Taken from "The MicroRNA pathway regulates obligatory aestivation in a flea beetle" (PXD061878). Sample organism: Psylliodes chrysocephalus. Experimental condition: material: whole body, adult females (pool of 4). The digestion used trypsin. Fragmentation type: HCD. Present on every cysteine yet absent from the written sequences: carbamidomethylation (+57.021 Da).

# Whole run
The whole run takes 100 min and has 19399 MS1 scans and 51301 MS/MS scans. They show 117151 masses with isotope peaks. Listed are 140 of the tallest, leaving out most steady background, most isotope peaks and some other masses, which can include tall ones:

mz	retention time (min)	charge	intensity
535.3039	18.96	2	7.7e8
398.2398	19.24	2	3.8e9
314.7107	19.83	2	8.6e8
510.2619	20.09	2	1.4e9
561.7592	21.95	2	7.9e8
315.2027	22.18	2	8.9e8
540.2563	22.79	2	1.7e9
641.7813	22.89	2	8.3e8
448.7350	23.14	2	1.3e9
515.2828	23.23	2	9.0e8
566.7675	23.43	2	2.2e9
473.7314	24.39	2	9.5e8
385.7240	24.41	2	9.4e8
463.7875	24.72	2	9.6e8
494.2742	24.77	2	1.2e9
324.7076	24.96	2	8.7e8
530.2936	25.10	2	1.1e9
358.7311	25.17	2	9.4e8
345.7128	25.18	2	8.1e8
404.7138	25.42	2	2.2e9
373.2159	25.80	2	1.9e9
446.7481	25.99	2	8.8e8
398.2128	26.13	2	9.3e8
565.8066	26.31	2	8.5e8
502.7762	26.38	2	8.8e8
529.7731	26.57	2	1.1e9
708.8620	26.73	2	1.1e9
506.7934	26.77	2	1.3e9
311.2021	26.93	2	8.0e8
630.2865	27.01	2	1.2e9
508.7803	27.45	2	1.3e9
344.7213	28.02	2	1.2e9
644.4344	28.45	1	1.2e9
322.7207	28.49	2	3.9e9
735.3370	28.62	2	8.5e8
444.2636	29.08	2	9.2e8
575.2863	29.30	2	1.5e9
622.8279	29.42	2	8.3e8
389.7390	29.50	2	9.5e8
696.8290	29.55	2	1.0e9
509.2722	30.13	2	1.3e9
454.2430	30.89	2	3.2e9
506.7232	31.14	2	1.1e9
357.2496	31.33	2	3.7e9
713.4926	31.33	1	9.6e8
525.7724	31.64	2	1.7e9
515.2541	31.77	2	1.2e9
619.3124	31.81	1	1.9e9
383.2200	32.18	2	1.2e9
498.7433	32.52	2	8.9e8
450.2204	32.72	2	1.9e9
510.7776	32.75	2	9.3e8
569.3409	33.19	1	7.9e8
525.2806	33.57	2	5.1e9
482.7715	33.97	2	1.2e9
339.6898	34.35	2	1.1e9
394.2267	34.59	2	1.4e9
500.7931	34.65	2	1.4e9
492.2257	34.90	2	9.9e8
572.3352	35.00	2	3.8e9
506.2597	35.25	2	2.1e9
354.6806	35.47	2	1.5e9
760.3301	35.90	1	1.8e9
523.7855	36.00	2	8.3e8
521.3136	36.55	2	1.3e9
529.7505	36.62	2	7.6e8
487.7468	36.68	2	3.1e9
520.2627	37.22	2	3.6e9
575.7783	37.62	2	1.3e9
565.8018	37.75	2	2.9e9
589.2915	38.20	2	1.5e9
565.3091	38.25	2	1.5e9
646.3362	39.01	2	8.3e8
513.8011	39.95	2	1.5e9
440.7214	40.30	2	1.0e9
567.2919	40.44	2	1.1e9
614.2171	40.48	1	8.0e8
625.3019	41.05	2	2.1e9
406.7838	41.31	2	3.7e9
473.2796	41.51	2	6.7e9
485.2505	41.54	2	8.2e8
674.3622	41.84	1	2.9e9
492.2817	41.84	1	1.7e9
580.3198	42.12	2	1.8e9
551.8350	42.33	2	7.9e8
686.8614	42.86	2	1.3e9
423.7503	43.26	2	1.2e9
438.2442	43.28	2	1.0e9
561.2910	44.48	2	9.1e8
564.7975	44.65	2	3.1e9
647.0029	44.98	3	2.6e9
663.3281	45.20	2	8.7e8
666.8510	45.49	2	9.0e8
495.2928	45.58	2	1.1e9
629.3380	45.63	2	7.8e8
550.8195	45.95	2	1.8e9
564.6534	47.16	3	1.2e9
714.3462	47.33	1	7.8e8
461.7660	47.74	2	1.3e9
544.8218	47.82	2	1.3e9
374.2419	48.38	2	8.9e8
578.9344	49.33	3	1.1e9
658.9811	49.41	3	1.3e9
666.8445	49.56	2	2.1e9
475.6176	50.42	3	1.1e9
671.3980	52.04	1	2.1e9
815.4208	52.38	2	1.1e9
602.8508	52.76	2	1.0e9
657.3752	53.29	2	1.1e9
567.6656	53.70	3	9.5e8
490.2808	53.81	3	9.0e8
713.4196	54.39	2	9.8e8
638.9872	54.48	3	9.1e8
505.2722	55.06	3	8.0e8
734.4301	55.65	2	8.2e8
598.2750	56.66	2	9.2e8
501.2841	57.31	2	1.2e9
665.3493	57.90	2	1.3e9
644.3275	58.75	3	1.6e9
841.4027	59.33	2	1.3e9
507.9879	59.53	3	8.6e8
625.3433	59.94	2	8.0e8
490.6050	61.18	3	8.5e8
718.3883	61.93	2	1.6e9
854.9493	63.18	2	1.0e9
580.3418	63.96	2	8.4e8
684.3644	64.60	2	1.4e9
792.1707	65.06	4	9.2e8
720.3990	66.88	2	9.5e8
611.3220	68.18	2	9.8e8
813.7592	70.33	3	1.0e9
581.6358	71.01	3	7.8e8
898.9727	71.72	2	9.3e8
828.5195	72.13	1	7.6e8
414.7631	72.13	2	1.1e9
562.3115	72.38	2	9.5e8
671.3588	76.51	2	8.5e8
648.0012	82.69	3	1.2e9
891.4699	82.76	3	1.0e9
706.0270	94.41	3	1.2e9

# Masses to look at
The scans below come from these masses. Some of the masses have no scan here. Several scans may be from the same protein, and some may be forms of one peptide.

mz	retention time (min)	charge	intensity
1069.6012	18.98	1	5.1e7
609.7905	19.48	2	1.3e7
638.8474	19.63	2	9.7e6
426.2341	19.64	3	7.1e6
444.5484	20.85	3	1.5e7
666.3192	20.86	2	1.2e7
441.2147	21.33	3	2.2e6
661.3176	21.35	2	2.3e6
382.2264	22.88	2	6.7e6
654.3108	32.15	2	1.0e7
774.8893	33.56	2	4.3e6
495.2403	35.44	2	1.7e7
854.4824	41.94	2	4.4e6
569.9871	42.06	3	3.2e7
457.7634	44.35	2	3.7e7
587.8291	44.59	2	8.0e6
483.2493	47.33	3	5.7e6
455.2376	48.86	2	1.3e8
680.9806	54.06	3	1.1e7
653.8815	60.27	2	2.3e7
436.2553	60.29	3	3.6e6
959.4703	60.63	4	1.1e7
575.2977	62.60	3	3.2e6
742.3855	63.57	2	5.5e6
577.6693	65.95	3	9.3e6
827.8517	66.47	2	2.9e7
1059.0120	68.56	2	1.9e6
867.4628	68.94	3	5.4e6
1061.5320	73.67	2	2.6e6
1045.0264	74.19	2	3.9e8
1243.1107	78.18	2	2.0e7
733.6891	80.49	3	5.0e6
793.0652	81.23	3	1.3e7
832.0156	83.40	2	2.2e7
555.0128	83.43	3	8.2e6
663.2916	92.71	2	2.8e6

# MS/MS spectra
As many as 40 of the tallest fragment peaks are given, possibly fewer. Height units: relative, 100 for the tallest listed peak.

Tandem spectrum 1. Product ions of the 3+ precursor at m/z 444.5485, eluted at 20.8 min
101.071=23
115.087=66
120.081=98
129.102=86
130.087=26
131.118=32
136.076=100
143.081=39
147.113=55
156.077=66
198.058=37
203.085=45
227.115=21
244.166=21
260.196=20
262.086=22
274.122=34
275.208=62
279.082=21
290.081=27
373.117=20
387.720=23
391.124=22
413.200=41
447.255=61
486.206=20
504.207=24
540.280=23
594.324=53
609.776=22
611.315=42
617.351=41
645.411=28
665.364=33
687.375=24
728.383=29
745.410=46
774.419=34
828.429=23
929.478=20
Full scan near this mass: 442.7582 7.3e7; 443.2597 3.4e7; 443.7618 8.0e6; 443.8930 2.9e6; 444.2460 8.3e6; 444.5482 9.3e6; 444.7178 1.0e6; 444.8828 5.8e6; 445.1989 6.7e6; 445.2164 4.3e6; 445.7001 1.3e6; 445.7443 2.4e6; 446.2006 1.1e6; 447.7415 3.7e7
Peak assignments: 147.113 (y1 +K), 275.208 (y2 +K), 447.255 (y4 +GD), 594.324 (y5 +F), 665.364 (y6 +A), 828.429 (y7 +Y), 929.478 (y8 +T), 609.776 (y10^2+ +CE), 274.122 (b2 +LC), 504.207 (b4 +ET), 129.102 (y1-H2O), 130.087 (y1-NH3), 486.206 (b4-H2O), 262.086 (int. CE-CO), 290.081 (int. CE), 120.081 (immonium F), 136.076 (immonium Y)
Proposed peptides:
* LCETYAFGDKK (99%)

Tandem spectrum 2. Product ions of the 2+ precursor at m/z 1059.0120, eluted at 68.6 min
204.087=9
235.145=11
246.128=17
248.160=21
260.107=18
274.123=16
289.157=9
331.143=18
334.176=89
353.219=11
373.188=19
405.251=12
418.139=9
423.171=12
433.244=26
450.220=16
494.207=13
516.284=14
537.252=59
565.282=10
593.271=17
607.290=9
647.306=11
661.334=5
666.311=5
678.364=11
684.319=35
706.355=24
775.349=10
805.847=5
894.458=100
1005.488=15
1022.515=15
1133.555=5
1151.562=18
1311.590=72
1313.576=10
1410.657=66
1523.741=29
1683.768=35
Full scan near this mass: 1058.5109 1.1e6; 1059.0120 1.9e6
Peak assignments: 248.160 (y2 +TK), 450.220 (y4 +SD), 537.252 (y5 +S), 684.319 (y6 +F), 894.458 (y8 +PL), 1022.515 (y9 +Q), 1151.562 (y10 +E), 1311.590 (y11 +C), 1410.657 (y12 +V), 1523.741 (y13 +I), 1683.768 (y14 +C), 334.176 (b3 +GLY), 433.244 (b4 +V), 593.271 (b5 +C), 706.355 (b6 +I), 666.311 (y6-H2O), 1005.488 (y9-NH3), 1133.555 (y10-H2O), 405.251 (a4), 565.282 (a5), 678.364 (a6), 246.128 (int. CI-CO), 260.107 (int. VC), 274.123 (int. CI), 373.188 (int. VCI), 418.139 (int. CEQ), 423.171 (int. YVC), 647.306 (int. PLFSSD)
Proposed peptides:
* GLYVCIVCEQPLFSSDTK isolated at M+1 (99%)

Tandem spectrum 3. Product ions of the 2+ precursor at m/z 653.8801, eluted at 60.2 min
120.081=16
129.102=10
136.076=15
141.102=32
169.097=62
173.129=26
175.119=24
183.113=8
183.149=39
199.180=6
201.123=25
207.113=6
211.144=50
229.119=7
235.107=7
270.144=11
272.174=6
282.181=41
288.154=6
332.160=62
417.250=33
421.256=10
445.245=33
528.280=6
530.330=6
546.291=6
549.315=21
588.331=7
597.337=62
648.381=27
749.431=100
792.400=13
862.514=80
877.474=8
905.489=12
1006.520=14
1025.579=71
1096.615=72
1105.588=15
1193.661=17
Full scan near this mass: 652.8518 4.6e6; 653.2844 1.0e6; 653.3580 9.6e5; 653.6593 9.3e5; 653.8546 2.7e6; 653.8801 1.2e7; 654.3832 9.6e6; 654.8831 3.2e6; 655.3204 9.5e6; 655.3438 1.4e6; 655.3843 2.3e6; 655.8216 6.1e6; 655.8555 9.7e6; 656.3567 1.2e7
Peak assignments: 175.119 (y1 +R), 421.256 (y3 +FV), 549.315 (y4 +Q), 648.381 (y5 +V), 749.431 (y6 +T), 862.514 (y7 +L), 1025.579 (y8 +Y), 1096.615 (y9 +A), 1193.661 (y10 +P), 597.337 (y10^2+), 211.144 (b2 +LP), 282.181 (b3 +A), 445.245 (b4 +Y), 588.331 (y10-H2O^2+), 183.149 (a2), 417.250 (a4), 141.102 (int. PA-CO), 169.097 (int. PA), 173.129 (int. TV-CO), 183.113 (int. TV-H2O), 201.123 (int. TV), 207.113 (int. AY-CO), 235.107 (int. AY), 332.160 (int. PAY), 546.291 (int. PAYLT), 120.081 (immonium F), 136.076 (immonium Y)
Proposed peptides:
* LPAYLTVQFVR (99%)

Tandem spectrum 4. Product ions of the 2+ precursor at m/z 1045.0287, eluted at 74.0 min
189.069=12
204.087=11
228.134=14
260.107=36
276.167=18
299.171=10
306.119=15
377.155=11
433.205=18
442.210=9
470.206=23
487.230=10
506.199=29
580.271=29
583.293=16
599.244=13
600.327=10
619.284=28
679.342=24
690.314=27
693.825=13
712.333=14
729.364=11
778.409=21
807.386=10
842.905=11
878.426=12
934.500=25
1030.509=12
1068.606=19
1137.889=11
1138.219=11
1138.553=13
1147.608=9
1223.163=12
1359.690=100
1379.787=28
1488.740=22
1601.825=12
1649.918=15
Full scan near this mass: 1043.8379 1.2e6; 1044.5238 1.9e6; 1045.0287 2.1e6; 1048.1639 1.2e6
Peak assignments: no assignments
Proposed peptides: unidentified

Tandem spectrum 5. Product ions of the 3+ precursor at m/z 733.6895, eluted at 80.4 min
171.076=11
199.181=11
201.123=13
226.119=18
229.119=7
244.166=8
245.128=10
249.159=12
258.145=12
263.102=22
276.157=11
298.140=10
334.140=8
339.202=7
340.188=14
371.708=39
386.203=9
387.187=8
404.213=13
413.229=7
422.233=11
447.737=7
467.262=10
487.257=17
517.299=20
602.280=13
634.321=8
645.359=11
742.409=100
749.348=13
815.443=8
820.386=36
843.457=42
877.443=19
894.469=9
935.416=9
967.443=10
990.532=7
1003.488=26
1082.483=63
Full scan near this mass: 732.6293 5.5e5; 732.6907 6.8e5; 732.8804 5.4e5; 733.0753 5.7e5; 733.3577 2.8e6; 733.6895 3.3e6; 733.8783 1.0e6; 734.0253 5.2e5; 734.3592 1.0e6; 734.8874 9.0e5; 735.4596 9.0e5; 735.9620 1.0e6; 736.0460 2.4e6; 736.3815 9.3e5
Peak assignments: 276.157 (y2 +EK), 404.213 (y3 +Q), 517.299 (y4 +L), 645.359 (y5 +Q), 742.409 (y6 +P), 371.708 (y6^2+), 843.457 (y7 +T), 422.233 (y7^2+), 1003.488 (y8 +C), 245.128 (b2 +FP), 487.257 (b4 +LE), 634.321 (b5 +F), 749.348 (b6 +D), 820.386 (b7 +A), 1082.483 (b9 +FD), 258.145 (y2-H2O), 386.203 (y3-H2O), 387.187 (y3-NH3), 413.229 (y7-H2O^2+), 201.123 (int. DL-CO), 226.119 (int. PQ), 229.119 (int. DL), 263.102 (int. FD), 334.140 (int. FDA), 339.202 (int. PQL), 340.188 (int. PLE), 467.262 (int. PQLQ), 602.280 (int. PLEFD)
Proposed peptides:
* FPLEFDAFDLCTPQLQEK isolated at M+1 (99%)

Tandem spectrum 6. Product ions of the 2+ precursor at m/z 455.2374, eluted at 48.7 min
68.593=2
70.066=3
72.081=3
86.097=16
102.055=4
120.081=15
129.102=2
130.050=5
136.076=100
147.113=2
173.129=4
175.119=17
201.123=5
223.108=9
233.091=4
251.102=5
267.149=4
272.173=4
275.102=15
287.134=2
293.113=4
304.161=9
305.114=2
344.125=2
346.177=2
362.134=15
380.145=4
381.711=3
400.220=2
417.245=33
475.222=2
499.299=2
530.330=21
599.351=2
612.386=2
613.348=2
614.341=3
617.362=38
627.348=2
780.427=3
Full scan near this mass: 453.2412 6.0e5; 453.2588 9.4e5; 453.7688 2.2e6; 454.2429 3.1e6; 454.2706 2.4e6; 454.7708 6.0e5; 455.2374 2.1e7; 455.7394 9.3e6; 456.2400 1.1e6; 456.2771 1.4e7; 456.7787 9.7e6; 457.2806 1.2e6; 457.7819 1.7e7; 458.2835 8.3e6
Peak assignments: no assignments
Proposed peptides: not identified

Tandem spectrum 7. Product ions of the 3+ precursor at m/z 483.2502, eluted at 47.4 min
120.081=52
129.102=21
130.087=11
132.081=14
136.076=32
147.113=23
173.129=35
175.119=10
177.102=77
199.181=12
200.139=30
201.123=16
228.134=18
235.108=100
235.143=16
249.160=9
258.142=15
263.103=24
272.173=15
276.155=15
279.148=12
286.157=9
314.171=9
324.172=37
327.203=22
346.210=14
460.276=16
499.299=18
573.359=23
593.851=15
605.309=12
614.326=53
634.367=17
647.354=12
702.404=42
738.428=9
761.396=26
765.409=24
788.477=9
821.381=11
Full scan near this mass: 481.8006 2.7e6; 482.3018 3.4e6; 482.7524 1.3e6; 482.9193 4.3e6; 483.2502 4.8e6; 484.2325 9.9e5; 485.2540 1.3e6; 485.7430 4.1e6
Peak assignments: 147.113 (y1 +K), 346.210 (y3 +AQ), 605.309 (y5 +CV), 821.381 (y7 +SE), 228.134 (b2 +NI), 327.203 (b3 +V), 129.102 (y1-H2O), 130.087 (y1-NH3), 258.142 (y2-NH3), 200.139 (a2)
Proposed peptides:
* NIVWISECVAQK isolated at M+1 (90%)

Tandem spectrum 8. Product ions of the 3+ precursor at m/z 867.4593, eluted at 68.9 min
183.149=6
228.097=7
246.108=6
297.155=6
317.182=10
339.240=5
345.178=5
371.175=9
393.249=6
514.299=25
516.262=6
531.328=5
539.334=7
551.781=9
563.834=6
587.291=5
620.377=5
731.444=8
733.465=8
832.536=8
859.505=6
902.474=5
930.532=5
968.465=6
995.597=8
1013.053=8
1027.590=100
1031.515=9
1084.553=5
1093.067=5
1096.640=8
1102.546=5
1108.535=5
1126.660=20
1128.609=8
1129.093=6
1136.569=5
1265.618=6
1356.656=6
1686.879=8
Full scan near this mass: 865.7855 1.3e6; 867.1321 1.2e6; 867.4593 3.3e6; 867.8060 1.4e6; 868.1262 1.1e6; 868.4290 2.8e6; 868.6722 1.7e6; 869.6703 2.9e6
Peak assignments: 531.328 (y5), 731.444 (y7 +SI), 859.505 (y8 +Q), 930.532 (y9 +A), 1027.590 (y10 +P), 514.299 (y10^2+), 1126.660 (y11 +V), 563.834 (y11^2+), 1031.515 (b10), 1102.546 (b11 +A), 1084.553 (b11-H2O), 1356.656 (b15-H2O), 297.155 (int. PAQ)
Proposed peptides:
* EALQTFQGGVAAGGSVVPAQSITAALR isolated at M+1 (90%)

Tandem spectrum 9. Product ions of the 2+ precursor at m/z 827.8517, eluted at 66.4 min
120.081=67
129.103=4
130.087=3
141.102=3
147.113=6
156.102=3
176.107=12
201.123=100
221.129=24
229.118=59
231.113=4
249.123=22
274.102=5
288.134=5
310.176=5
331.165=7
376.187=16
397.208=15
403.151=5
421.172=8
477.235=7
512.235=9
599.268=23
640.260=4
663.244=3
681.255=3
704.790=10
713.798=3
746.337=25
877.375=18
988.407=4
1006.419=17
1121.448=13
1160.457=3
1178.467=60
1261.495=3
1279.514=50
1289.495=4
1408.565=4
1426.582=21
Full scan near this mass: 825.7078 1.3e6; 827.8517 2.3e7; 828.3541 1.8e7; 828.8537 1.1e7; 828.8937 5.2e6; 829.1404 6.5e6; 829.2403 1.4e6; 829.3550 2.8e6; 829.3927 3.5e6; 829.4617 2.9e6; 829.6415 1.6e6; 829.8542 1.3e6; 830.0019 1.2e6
Peak assignments: 147.113 (y1 +K), 310.176 (y2 +Y), 397.208 (y3 +S), 512.235 (y4 +D), 599.268 (y5 +S), 746.337 (y6 +F), 877.375 (y7 +M), 1006.419 (y8 +E), 1121.448 (y9 +D), 1178.467 (y10 +G), 1279.514 (y11 +T), 640.260 (y11^2+), 1426.582 (y12 +F), 713.798 (y12^2+), 229.118 (b2 +DI), 376.187 (b3 +F), 477.235 (b4 +T), 129.103 (y1-H2O), 130.087 (y1-NH3), 988.407 (y8-H2O), 1160.457 (y10-H2O), 1261.495 (y11-H2O), 1408.565 (y12-H2O), 704.790 (y12-H2O^2+), 201.123 (a2), 221.129 (int. FT-CO), 231.113 (int. FT-H2O), 249.123 (int. FT), 274.102 (int. TGD), 421.172 (int. FTGD), 120.081 (immonium F)
Proposed peptides:
* DIFTGDEMFSDSYK (99%)

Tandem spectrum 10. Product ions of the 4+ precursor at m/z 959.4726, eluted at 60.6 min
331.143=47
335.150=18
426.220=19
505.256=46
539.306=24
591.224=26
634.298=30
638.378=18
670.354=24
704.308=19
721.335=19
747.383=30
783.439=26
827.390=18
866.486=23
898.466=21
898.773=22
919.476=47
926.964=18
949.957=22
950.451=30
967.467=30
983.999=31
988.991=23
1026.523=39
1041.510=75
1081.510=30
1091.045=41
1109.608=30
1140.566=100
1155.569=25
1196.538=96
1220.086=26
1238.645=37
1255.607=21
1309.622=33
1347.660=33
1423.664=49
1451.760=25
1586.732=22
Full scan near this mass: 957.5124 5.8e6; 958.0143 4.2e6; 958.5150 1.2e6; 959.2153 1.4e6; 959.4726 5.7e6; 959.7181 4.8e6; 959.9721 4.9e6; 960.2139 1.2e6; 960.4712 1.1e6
Peak assignments: 426.220 (y3 +NHR), 539.306 (y4 +L), 638.378 (y5 +V), 866.486 (y7 +DI), 1109.608 (y10 +SGV), 1238.645 (y11 +E), 1451.760 (y13 +NV), 919.476 (y17^2+), 983.999 (y18^2+ +E), 1041.510 (y19^2+ +D), 1091.045 (y20^2+ +V), 1155.569 (y21^2+ +E), 1220.086 (y22^2+ +E), 1255.607 (y23^2+ +A), 1347.660 (y25^2+ +PS), 898.773 (y25^3+), 670.354 (b6), 783.439 (b7 +I), 898.466 (b8 +D), 1026.523 (b10 +GA), 1140.566 (b11 +N), 827.390 (b16^2+), 505.256 (b10-NH3^2+)
Proposed peptides:
* KQGDIQIDGANPSAEEVDEGTEVNVESGVDIVLNHR isolated at M+1 (99%)

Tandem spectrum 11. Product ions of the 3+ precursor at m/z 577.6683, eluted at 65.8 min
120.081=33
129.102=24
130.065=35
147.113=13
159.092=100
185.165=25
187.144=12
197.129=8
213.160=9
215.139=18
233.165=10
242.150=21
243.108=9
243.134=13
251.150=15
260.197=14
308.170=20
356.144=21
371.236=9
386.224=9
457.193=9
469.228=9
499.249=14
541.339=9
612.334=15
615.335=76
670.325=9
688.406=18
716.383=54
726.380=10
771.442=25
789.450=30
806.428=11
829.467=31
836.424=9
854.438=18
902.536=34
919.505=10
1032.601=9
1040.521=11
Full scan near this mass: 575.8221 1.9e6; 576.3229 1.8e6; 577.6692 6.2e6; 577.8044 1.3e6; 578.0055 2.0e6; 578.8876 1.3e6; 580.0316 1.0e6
Peak assignments: 147.113 (y1 +K), 260.197 (y2 +L), 615.335 (y5 +PEE), 308.170 (y5^2+), 716.383 (y6 +T), 829.467 (y7 +L), 541.339 (b5), 688.406 (b6 +F), 789.450 (b7 +T), 902.536 (b8 +L), 129.102 (y1-H2O), 771.442 (b7-H2O), 386.224 (b7-H2O^2+), 187.144 (int. TL-CO), 197.129 (int. TL-H2O), 215.139 (int. TL), 243.134 (int. LE), 356.144 (int. PEE), 457.193 (int. TPEE), 469.228 (int. PEEL), 120.081 (immonium F)
Proposed peptides:
* KLELGFTLLTPEELK (99%)

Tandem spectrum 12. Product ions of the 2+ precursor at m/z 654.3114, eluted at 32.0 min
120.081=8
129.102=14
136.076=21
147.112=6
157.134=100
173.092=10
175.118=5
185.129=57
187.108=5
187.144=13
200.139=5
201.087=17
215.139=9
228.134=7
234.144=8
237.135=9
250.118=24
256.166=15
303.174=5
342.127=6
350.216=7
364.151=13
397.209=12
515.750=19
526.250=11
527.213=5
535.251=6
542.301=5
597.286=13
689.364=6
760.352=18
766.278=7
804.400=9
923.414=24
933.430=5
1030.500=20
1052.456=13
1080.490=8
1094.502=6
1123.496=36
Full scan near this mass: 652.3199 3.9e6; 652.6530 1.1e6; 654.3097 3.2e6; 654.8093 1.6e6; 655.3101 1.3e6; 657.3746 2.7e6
Peak assignments: 147.112 (y1 +K), 234.144 (y2 +S), 397.209 (y3 +Y), 526.250 (y4 +E), 597.286 (y5 +A), 760.352 (y6 +Y), 923.414 (y7 +Y), 1052.456 (y8 +E), 1123.496 (y9 +A), 185.129 (b2 +AI), 256.166 (b3 +A), 129.102 (y1-H2O), 157.134 (a2), 173.092 (int. AE-CO), 201.087 (int. AE), 364.151 (int. AEY), 527.213 (int. AEYY), 136.076 (immonium Y)
Proposed peptides:
* AIAEYYAEYSK (99%)

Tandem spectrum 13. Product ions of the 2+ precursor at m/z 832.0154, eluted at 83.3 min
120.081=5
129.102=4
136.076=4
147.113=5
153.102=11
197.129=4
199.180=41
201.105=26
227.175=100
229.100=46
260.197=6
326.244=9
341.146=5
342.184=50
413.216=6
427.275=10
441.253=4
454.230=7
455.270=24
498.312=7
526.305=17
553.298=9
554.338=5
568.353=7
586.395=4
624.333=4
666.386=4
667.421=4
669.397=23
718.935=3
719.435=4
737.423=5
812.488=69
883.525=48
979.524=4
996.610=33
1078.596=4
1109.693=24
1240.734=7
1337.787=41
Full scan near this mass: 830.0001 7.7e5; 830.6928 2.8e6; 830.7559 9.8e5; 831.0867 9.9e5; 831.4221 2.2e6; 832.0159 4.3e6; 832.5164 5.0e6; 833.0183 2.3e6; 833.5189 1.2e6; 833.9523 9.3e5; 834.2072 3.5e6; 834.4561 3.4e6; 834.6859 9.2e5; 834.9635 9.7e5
Peak assignments: 147.113 (y1 +K), 260.197 (y2 +L), 586.395 (y5 +NLV), 812.488 (y7 +PE), 883.525 (y8 +A), 996.610 (y9 +L), 1109.693 (y10 +L), 1240.734 (y11 +M), 1337.787 (y12 +P), 669.397 (y12^2+), 718.935 (y13^2+ +V), 227.175 (b2 +IL), 326.244 (b3 +V), 554.338 (b5 +PM), 667.421 (b6 +L), 129.102 (y1-H2O), 199.180 (a2), 197.129 (int. VP), 201.105 (int. PM-CO), 229.100 (int. PM), 341.146 (int. PEN), 342.184 (int. PML), 441.253 (int. LVPM), 454.230 (int. PENL), 455.270 (int. PMLL), 526.305 (int. PMLLA), 553.298 (int. PENLV), 666.386 (int. PENLVL), 719.435 (y13^2+ 13C)
Proposed peptides:
* ILVPMLLAPENLVLK (99%)

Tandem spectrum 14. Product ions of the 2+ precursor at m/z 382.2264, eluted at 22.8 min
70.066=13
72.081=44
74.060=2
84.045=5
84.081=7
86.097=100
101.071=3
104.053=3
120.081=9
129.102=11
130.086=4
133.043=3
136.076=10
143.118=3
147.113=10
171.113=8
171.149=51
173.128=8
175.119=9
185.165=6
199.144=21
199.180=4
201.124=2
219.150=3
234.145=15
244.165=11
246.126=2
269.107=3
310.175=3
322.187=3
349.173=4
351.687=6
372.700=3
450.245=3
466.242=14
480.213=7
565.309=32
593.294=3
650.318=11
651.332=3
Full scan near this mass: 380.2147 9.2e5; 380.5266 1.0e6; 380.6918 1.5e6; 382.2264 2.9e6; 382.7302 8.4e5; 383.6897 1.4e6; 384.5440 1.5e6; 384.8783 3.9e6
Peak assignments: 175.119 (y1 +R), 322.187 (y2 +F), 466.242 (y4 +GS), 565.309 (y5 +V), 199.144 (b2 +VV), 171.149 (a2), 72.081 (immonium V), 120.081 (immonium F)
Proposed peptides:
* VVVGSFR (95%)

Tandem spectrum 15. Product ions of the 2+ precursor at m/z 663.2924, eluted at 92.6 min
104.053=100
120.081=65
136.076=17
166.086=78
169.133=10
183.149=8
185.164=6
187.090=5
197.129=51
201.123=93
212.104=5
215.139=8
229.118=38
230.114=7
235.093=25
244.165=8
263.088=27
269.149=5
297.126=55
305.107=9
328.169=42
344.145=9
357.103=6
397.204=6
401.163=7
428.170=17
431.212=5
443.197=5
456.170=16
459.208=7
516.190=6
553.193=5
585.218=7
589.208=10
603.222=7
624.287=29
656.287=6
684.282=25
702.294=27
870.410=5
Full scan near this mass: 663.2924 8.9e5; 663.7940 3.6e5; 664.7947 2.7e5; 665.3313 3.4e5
Peak assignments: 166.086 (y1 +F), 297.126 (y2 +M), 428.170 (y3 +M), 624.287 (y5 +PV), 229.118 (b2 +DI), 344.145 (b3 +D), 401.163 (b4 +G), 516.190 (b5 +D), 603.222 (b6 +S), 702.294 (b7 +V), 585.218 (b6-H2O), 684.282 (b7-H2O), 201.123 (a2), 169.133 (int. VP-CO), 197.129 (int. VP), 235.093 (int. MM-CO), 263.088 (int. MM), 328.169 (int. PVM), 459.208 (int. PVMM), 104.053 (immonium M), 120.081 (immonium F)
Proposed peptides:
* DIDGDSVPVMMF (99%)

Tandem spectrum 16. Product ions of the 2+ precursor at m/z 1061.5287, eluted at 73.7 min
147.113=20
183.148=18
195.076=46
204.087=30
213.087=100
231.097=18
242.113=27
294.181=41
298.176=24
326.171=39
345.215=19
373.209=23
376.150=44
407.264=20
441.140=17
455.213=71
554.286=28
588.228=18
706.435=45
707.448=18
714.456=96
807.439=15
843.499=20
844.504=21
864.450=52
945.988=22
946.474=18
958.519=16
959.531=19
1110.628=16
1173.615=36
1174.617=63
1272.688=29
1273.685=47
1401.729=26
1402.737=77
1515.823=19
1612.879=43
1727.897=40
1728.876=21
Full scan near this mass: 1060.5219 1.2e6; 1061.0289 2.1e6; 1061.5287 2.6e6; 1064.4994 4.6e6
Peak assignments: 147.113 (y1 +K), 294.181 (y2 +F), 407.264 (y3 +L), 714.456 (y6 +PPL), 843.499 (y7 +E), 958.519 (y8 +D), 1173.615 (y10 +NT), 1272.688 (y11 +V), 1401.729 (y12 +E), 231.097 (b2 +ET), 213.087 (b2-H2O), 376.150 (b3-H2O), 588.228 (b5-H2O), 326.171 (int. PDI), 455.213 (int. PDIE), 554.286 (int. PDIEV), 844.504 (y7 13C), 959.531 (y8 13C), 1174.617 (y10 13C), 1273.685 (y11 13C), 1402.737 (y12 13C)
Proposed peptides:
* ETYPDIEVNTDEPPLLFK isolated at M+2 (98%)

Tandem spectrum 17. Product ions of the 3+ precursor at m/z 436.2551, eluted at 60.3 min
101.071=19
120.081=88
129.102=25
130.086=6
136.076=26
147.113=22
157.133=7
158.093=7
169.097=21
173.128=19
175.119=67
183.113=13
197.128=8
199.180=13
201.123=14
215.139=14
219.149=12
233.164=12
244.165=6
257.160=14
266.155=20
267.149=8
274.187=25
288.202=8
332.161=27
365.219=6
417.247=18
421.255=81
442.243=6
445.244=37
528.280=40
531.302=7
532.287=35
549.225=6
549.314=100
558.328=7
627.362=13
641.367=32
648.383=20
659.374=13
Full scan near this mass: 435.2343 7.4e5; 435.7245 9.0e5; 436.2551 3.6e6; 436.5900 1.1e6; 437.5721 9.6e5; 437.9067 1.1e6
Same neutral mass as scan 3, in a different charge state and at about the same time. Recurring here: that scan's b4, y1, y3, y4 and y5.
Peak assignments: 175.119 (y1 +R), 274.187 (y2 +V), 421.255 (y3 +F), 549.314 (y4 +Q), 648.383 (y5 +V), 445.244 (b4), 558.328 (b5 +L), 659.374 (b6 +T), 158.093 (y1-NH3), 257.160 (y2-NH3), 531.302 (y4-H2O), 532.287 (y4-NH3), 641.367 (b6-H2O), 417.247 (a4), 169.097 (int. PA), 173.128 (int. TV-CO), 183.113 (int. TV-H2O), 197.128 (int. LT-H2O), 201.123 (int. TV), 215.139 (int. LT), 332.161 (int. PAY), 101.071 (immonium Q), 120.081 (immonium F), 136.076 (immonium Y)
Proposed peptides:
* LPAYLTVQFVR (99%)

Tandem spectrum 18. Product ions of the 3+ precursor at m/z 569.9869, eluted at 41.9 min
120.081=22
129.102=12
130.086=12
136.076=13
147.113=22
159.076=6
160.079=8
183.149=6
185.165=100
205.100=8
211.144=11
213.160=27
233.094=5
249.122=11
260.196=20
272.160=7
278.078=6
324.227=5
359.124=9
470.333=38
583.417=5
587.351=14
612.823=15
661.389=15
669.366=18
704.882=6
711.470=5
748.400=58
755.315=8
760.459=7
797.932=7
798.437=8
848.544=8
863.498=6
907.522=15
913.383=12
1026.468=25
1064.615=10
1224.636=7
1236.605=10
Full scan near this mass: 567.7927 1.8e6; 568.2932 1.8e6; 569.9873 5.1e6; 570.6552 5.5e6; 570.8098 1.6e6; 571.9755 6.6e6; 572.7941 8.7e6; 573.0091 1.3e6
Peak assignments: 147.113 (y1 +K), 260.196 (y2 +I), 470.333 (y4 +PL), 583.417 (y5 +I), 711.470 (y6 +Q), 1064.615 (y9 +SEH), 1224.636 (y10 +C), 612.823 (y10^2+), 669.366 (y11^2+ +L), 704.882 (y12^2+ +A), 748.400 (y13^2+ +S), 797.932 (y14^2+ +V), 213.160 (b2 +LV), 129.102 (y1-H2O), 130.086 (y1-NH3), 185.165 (a2), 159.076 (int. SA), 183.149 (int. IP-CO), 211.144 (int. IP), 272.160 (int. SAL), 324.227 (int. IPL), 798.437 (y14^2+ 13C)
Proposed peptides:
* LVSALCSEHQIPLIK (99%)

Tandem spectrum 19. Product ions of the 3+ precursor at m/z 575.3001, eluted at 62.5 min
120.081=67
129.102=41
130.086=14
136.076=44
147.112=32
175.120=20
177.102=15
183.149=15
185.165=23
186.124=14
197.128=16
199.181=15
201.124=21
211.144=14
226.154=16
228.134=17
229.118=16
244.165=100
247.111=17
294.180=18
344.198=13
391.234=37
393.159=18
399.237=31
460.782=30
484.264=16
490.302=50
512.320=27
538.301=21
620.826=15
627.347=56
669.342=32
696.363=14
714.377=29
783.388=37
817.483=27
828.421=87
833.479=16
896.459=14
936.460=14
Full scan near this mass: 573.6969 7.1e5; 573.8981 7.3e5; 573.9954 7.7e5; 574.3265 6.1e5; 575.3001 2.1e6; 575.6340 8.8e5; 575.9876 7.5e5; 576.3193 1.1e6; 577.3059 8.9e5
Peak assignments: 147.112 (y1 +K), 244.165 (y2 +P), 391.234 (y3 +F), 538.301 (y4 +F), 669.342 (y5 +M), 783.388 (y6 +N), 896.459 (y7 +L), 399.237 (b3 +RLE), 512.320 (b4 +L), 627.347 (b5 +D), 714.377 (b6 +S), 828.421 (b7 +N), 129.102 (y1-H2O), 130.086 (y1-NH3), 226.154 (y2-H2O), 696.363 (b6-H2O), 201.124 (int. LD-CO), 228.134 (int. NL), 229.118 (int. LD), 393.159 (int. NMF), 120.081 (immonium F)
Proposed peptides:
* RLELDSNLNMFFPK (99%)

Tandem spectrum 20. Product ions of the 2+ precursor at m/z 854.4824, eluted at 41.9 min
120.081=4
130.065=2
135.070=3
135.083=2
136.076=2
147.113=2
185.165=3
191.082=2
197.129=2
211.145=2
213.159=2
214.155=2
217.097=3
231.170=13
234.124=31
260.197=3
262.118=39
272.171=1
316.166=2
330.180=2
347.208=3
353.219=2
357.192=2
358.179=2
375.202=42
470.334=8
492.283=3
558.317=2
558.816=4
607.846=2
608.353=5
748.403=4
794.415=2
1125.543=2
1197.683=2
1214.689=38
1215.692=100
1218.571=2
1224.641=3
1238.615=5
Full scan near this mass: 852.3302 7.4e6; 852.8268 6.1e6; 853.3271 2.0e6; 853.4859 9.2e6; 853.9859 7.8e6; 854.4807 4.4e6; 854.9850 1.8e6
The same neutral mass as scan 18, at another charge and at about the same time. The peaks in common include that scan's b2, y1, y2, y4, y10 and y13^2+.
Peak assignments: 147.113 (y1 +K), 260.197 (y2 +I), 470.334 (y4 +PL), 1224.641 (y10), 748.403 (y13^2+ +SAL), 213.159 (b2 +LV), 1125.543 (b10), 1238.615 (b11 +I), 353.219 (b4-H2O), 185.165 (a2)
Proposed peptides:
* LVSALCSEHQIPLIK (90%)

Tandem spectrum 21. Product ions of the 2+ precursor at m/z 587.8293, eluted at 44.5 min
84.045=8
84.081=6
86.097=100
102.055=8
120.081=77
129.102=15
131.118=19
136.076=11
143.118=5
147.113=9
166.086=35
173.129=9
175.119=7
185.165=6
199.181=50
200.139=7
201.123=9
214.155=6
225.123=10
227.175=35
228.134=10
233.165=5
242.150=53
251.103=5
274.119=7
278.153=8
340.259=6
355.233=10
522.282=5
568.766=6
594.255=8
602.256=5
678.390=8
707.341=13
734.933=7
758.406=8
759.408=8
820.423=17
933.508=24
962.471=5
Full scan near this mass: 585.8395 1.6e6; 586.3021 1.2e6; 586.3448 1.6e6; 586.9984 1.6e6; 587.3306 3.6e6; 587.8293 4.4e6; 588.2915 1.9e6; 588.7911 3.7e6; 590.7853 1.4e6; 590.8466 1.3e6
Peak assignments: 147.113 (y1 +K), 278.153 (y2 +M), 594.255 (y5 +NSD), 707.341 (y6 +L), 820.423 (y7 +L), 933.508 (y8 +I), 242.150 (b2 +LQ), 355.233 (b3 +I), 129.102 (y1-H2O), 522.282 (y9-H2O^2+), 225.123 (b2-NH3), 214.155 (a2), 199.181 (int. IL-CO), 200.139 (int. LN-CO), 227.175 (int. IL), 228.134 (int. LN), 340.259 (int. ILL), 84.045 (immonium Q-NH3), 84.081 (immonium K-NH3), 86.097 (immonium L/I)
Proposed peptides:
* LQILLNSDMK (99%)

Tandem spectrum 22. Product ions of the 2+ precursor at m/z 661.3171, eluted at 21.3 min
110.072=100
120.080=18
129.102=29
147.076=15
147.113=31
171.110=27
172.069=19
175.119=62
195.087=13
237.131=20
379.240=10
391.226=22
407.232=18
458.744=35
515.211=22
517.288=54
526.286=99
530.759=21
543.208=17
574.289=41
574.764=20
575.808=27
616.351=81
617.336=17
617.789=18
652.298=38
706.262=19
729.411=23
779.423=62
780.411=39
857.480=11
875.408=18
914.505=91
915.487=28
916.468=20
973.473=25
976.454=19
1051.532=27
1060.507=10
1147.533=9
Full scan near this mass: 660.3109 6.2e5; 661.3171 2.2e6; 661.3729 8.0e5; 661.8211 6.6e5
Peak assignments: 175.119 (y1 +R), 517.288 (y4 +GWV), 616.351 (y5 +V), 779.423 (y6 +Y), 916.468 (y7 +H), 458.744 (y7^2+), 574.289 (y10^2+ +SSG), 543.208 (b6), 1147.533 (b11), 147.076 (a2), 110.072 (immonium H)
Proposed peptides:
* SSSSGHYVGWVR (99%)

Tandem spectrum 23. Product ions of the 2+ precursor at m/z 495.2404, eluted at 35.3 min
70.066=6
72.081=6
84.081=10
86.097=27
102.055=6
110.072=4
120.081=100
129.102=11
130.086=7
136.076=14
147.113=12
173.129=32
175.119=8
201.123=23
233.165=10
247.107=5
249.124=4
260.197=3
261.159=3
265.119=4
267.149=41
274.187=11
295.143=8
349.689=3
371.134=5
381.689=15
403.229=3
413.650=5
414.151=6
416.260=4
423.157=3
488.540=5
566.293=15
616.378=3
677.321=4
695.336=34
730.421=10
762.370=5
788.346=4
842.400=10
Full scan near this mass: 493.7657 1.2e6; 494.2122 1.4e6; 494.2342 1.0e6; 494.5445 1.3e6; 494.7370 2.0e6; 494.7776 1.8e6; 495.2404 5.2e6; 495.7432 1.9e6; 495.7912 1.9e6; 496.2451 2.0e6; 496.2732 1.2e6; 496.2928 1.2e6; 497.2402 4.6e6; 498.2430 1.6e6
Peak assignments: 175.119 (y1 +R), 274.187 (y2 +V), 403.229 (y3 +E), 566.293 (y4 +Y), 695.336 (y5 +E), 842.400 (y6 +F), 295.143 (b2 +FF), 677.321 (y5-H2O), 267.149 (a2), 72.081 (immonium V), 102.055 (immonium E), 120.081 (immonium F), 136.076 (immonium Y)
Proposed peptides:
* FFEYEVR (99%)

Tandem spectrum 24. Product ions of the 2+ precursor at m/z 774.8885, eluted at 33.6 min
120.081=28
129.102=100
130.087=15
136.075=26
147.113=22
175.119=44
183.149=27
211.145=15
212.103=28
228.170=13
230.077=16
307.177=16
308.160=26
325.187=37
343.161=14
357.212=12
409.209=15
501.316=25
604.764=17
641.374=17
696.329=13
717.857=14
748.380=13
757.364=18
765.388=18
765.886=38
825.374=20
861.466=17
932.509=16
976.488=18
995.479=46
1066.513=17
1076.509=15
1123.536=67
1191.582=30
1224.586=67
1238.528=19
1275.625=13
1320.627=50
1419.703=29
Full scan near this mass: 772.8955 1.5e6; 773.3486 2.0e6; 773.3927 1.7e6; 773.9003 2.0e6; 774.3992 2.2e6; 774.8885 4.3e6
Peak assignments: 175.119 (y1 +R), 696.329 (y5), 825.374 (y6 +E), 995.479 (y8 +GI), 1066.513 (y9 +A), 1123.536 (y10 +G), 1224.586 (y11 +T), 212.103 (b2 +NP), 325.187 (b3 +L), 307.177 (b3-H2O), 308.160 (b3-NH3), 409.209 (b4-NH3), 765.886 (parent-H2O^2+), 183.149 (int. PL-CO), 211.145 (int. PL), 136.075 (immonium Y)
Proposed peptides:
* NPLTGAGIETEQYR (99%)

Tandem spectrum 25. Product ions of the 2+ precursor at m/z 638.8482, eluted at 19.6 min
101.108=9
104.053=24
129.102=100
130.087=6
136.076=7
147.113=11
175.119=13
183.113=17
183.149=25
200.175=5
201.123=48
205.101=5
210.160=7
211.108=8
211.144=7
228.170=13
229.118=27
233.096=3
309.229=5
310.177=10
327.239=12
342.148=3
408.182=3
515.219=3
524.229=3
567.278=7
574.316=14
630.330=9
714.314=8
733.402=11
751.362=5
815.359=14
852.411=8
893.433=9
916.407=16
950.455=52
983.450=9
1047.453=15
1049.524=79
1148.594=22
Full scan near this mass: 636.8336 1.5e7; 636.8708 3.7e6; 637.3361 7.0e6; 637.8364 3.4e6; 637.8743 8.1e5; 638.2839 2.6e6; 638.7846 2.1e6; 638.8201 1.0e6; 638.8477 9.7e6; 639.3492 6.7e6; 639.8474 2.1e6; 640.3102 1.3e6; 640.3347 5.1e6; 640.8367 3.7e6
Peak assignments: 175.119 (y1 +R), 733.402 (y6), 893.433 (y7 +C), 950.455 (y8 +G), 1049.524 (y9 +V), 1148.594 (y10 +V), 228.170 (b2 +KV), 327.239 (b3 +V), 210.160 (b2-H2O), 211.144 (b2-NH3), 309.229 (b3-H2O), 101.108 (a1), 200.175 (a2), 630.330 (parent-NH3^2+)
Proposed peptides:
* KVVGCSCVVIR (99%)
Probable co-eluting peptide: EVMTTM[Oxidation]EQYK/2 at m/z 638.28, with 147.113 (y1), 229.118 (b2), 310.177 (y2), 567.278 (y4), 714.314 (y5), 815.359 (y6), 916.407 (y7), 1047.453 (y8)

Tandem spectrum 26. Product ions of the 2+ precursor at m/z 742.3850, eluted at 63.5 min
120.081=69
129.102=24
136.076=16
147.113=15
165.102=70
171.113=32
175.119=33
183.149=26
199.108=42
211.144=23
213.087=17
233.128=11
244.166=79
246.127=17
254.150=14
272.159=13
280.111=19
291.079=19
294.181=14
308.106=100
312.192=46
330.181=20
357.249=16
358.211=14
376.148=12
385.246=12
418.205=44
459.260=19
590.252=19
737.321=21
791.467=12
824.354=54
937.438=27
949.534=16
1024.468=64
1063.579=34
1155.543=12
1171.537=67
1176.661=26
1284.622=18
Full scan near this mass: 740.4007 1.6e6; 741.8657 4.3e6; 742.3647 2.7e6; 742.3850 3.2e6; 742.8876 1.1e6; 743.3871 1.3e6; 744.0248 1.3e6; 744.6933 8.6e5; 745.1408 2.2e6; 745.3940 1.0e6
Peak assignments: 147.113 (y1 +K), 244.166 (y2 +P), 357.249 (y3 +I), 791.467 (y7), 949.534 (y9 +SA), 1063.579 (y10 +N), 1176.661 (y11 +I), 308.106 (b2 +FC), 129.102 (y1-H2O), 280.111 (a2), 254.150 (int. ASL-H2O), 272.159 (int. ASL), 358.211 (int. FIP), 120.081 (immonium F)
Proposed peptides:
* FCINSASLSFIPK (99%)

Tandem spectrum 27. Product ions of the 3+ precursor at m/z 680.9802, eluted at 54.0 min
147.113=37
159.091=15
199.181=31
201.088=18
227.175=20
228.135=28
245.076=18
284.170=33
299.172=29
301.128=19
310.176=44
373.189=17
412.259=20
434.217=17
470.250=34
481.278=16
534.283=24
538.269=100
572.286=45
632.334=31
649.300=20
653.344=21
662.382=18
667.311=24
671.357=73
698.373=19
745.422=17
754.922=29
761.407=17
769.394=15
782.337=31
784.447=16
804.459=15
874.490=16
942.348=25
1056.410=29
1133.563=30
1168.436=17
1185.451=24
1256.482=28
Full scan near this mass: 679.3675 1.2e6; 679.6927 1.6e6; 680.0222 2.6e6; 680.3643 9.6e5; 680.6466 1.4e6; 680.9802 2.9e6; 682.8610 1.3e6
Peak assignments: 147.113 (y1 +K), 310.176 (y2 +Y), 538.269 (y4 +PM), 667.311 (y5 +E), 782.337 (y6 +D), 1056.410 (y8 +NC), 1185.451 (y9 +E), 1256.482 (y10 +A), 299.172 (b3 +QAV), 412.259 (b4 +L), 572.286 (b5 +C), 671.357 (b6 +V), 784.447 (b7 +L), 649.300 (y5-H2O), 1168.436 (y9-NH3), 653.344 (b6-H2O), 201.088 (int. AE), 245.076 (int. DE), 373.189 (int. VLC)
Proposed peptides:
* QAVLCVLAENCDEPMYK isolated at M+1 (99%)

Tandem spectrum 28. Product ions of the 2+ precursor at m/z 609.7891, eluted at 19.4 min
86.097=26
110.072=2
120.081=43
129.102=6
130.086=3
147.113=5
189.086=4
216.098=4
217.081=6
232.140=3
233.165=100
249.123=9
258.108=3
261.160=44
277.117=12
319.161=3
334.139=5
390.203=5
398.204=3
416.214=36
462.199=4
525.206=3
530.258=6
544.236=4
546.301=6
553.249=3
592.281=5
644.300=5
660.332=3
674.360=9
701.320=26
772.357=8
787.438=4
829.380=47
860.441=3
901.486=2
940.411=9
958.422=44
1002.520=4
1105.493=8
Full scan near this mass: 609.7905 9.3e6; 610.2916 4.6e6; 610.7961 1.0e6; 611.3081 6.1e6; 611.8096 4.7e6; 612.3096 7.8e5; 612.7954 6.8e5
Peak assignments: 147.113 (y1 +K), 319.161 (y3 +GD), 416.214 (y4 +P), 530.258 (y5 +N), 644.300 (y6 +N), 701.320 (y7 +G), 772.357 (y8 +A), 829.380 (y9 +G), 958.422 (y10 +E), 1105.493 (y11 +F), 553.249 (y11^2+), 261.160 (b2 +LF), 390.203 (b3 +E), 129.102 (y1-H2O), 130.086 (y1-NH3), 398.204 (y4-H2O), 940.411 (b10-NH3), 233.165 (a2), 249.123 (int. FE-CO), 258.108 (int. EGA), 277.117 (int. FE), 334.139 (int. FEG), 86.097 (immonium L/I), 120.081 (immonium F)
Proposed peptides:
* LFEGAGNNPGDK (99%)

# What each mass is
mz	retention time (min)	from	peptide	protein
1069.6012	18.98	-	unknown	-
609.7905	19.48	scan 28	LFEGAGNNPGDK	Uncharacterized protein (A0A9P0CF01)
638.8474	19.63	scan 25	KVVGCSCVVIR	40S ribosomal protein S12 (A0A9P0D6X1)
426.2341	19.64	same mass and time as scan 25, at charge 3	KVVGCSCVVIR	40S ribosomal protein S12 (A0A9P0D6X1)
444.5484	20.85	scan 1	LCETYAFGDKK	Translationally-controlled tumor protein homolog (A0A9P0GB22)
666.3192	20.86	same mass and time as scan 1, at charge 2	LCETYAFGDKK	Translationally-controlled tumor protein homolog (A0A9P0GB22)
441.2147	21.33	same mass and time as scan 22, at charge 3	SSSSGHYVGWVR	Ubiquitin carboxyl-terminal hydrolase (A0A9P0CRN2)
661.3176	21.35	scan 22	SSSSGHYVGWVR	Ubiquitin carboxyl-terminal hydrolase (A0A9P0CRN2)
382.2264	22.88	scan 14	VVVGSFR	Mitochondrial ribosomal protein S17 (A0A9P0D5M5)
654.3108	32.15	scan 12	AIAEYYAEYSK	Uncharacterized protein (A0A9P0CF01)
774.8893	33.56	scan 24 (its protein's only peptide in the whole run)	NPLTGAGIETEQYR	Uncharacterized protein (A0A9P0D5G4) (rests on one peptide)
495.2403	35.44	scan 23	FFEYEVR	Uncharacterized protein (A0A9P0CF01)
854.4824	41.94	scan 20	LVSALCSEHQIPLIK	40S ribosomal protein S12 (A0A9P0D6X1)
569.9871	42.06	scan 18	LVSALCSEHQIPLIK	40S ribosomal protein S12 (A0A9P0D6X1)
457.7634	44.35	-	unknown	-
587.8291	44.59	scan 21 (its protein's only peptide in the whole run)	LQILLNSDMK	PB1 domain-containing protein (A0A9P0GDM9) (rests on one peptide)
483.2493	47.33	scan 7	NIVWISECVAQK isolated at M+1	Uncharacterized protein (A0A9P0CF01)
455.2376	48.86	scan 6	unknown	-
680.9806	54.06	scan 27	QAVLCVLAENCDEPMYK isolated at M+1	40S ribosomal protein S12 (A0A9P0D6X1)
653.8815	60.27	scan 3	LPAYLTVQFVR	Ubiquitin carboxyl-terminal hydrolase (A0A9P0CRN2)
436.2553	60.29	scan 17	LPAYLTVQFVR	Ubiquitin carboxyl-terminal hydrolase (A0A9P0CRN2)
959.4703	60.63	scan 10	KQGDIQIDGANPSAEEVDEGTEVNVESGVDIVLNHR isolated at M+1	Translationally-controlled tumor protein homolog (A0A9P0GB22)
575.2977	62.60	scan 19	RLELDSNLNMFFPK	Mitochondrial ribosomal protein S17 (A0A9P0D5M5)
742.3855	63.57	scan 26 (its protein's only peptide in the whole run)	FCINSASLSFIPK	DNA replication ATP-dependent helicase/nuclease (A0A9P0CUV4) (rests on one peptide)
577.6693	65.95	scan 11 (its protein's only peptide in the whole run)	KLELGFTLLTPEELK	Alcohol dehydrogenase (A0A9P0CZS3) (rests on one peptide)
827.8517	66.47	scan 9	DIFTGDEMFSDSYK	Translationally-controlled tumor protein homolog (A0A9P0GB22)
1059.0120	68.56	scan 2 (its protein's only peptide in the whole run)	GLYVCIVCEQPLFSSDTK isolated at M+1	DNA replication ATP-dependent helicase/nuclease (A0A9P0CUV4) (rests on one peptide)
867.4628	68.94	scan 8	EALQTFQGGVAAGGSVVPAQSITAALR isolated at M+1	Ubiquitin carboxyl-terminal hydrolase (A0A9P0CRN2)
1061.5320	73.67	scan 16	ETYPDIEVNTDEPPLLFK isolated at M+2	Ubiquitin carboxyl-terminal hydrolase (A0A9P0CRN2)
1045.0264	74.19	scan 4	unknown	-
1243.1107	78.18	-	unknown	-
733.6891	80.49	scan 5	FPLEFDAFDLCTPQLQEK isolated at M+1	Ubiquitin carboxyl-terminal hydrolase (A0A9P0CRN2)
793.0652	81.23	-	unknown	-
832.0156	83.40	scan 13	ILVPMLLAPENLVLK	GB1/RHD3-type G domain-containing protein (A0A9P0CLQ6)
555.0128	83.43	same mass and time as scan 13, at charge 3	ILVPMLLAPENLVLK	GB1/RHD3-type G domain-containing protein (A0A9P0CLQ6)
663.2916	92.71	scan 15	DIDGDSVPVMMF	Translationally-controlled tumor protein homolog (A0A9P0GB22)

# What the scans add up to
- Scans 1, 9, 10 and 15: 4 peptides of Translationally-controlled tumor protein homolog (PSYICH_LOCUS9064, A0A9P0GB22). These scans cover residues 6-19, 38-84 and 151-162 of its 172 residues.
- Scans 2 and 26: 2 peptides of DNA replication ATP-dependent helicase/nuclease (PSYICH_LOCUS5524, A0A9P0CUV4). These scans cover residues 80-97 and 1242-1254 of its 1261 residues.
- Scans 3, 5, 8, 16, 17 and 22: 5 peptides of Ubiquitin carboxyl-terminal hydrolase (PSYICH_LOCUS5605, A0A9P0CRN2). These scans cover residues 13-30, 132-158, 309-319, 338-355 and 423-434 of its 491 residues.
- Scans 7, 12, 23 and 28: 4 peptides of Uncharacterized protein (PSYICH_LOCUS2717, A0A9P0CF01). These scans cover residues 129-151, 157-163 and 191-202 of its 214 residues.
- Scans 14 and 19: 2 peptides of Mitochondrial ribosomal protein S17 (PSYICH_LOCUS14107, A0A9P0D5M5). These scans cover residues 34-47 and 102-108 of its 162 residues.
- Scans 18, 20, 25 and 27: 3 peptides of 40S ribosomal protein S12 (PSYICH_LOCUS11156, A0A9P0D6X1). These scans cover residues 55-71, 73-87 and 111-121 of its 141 residues.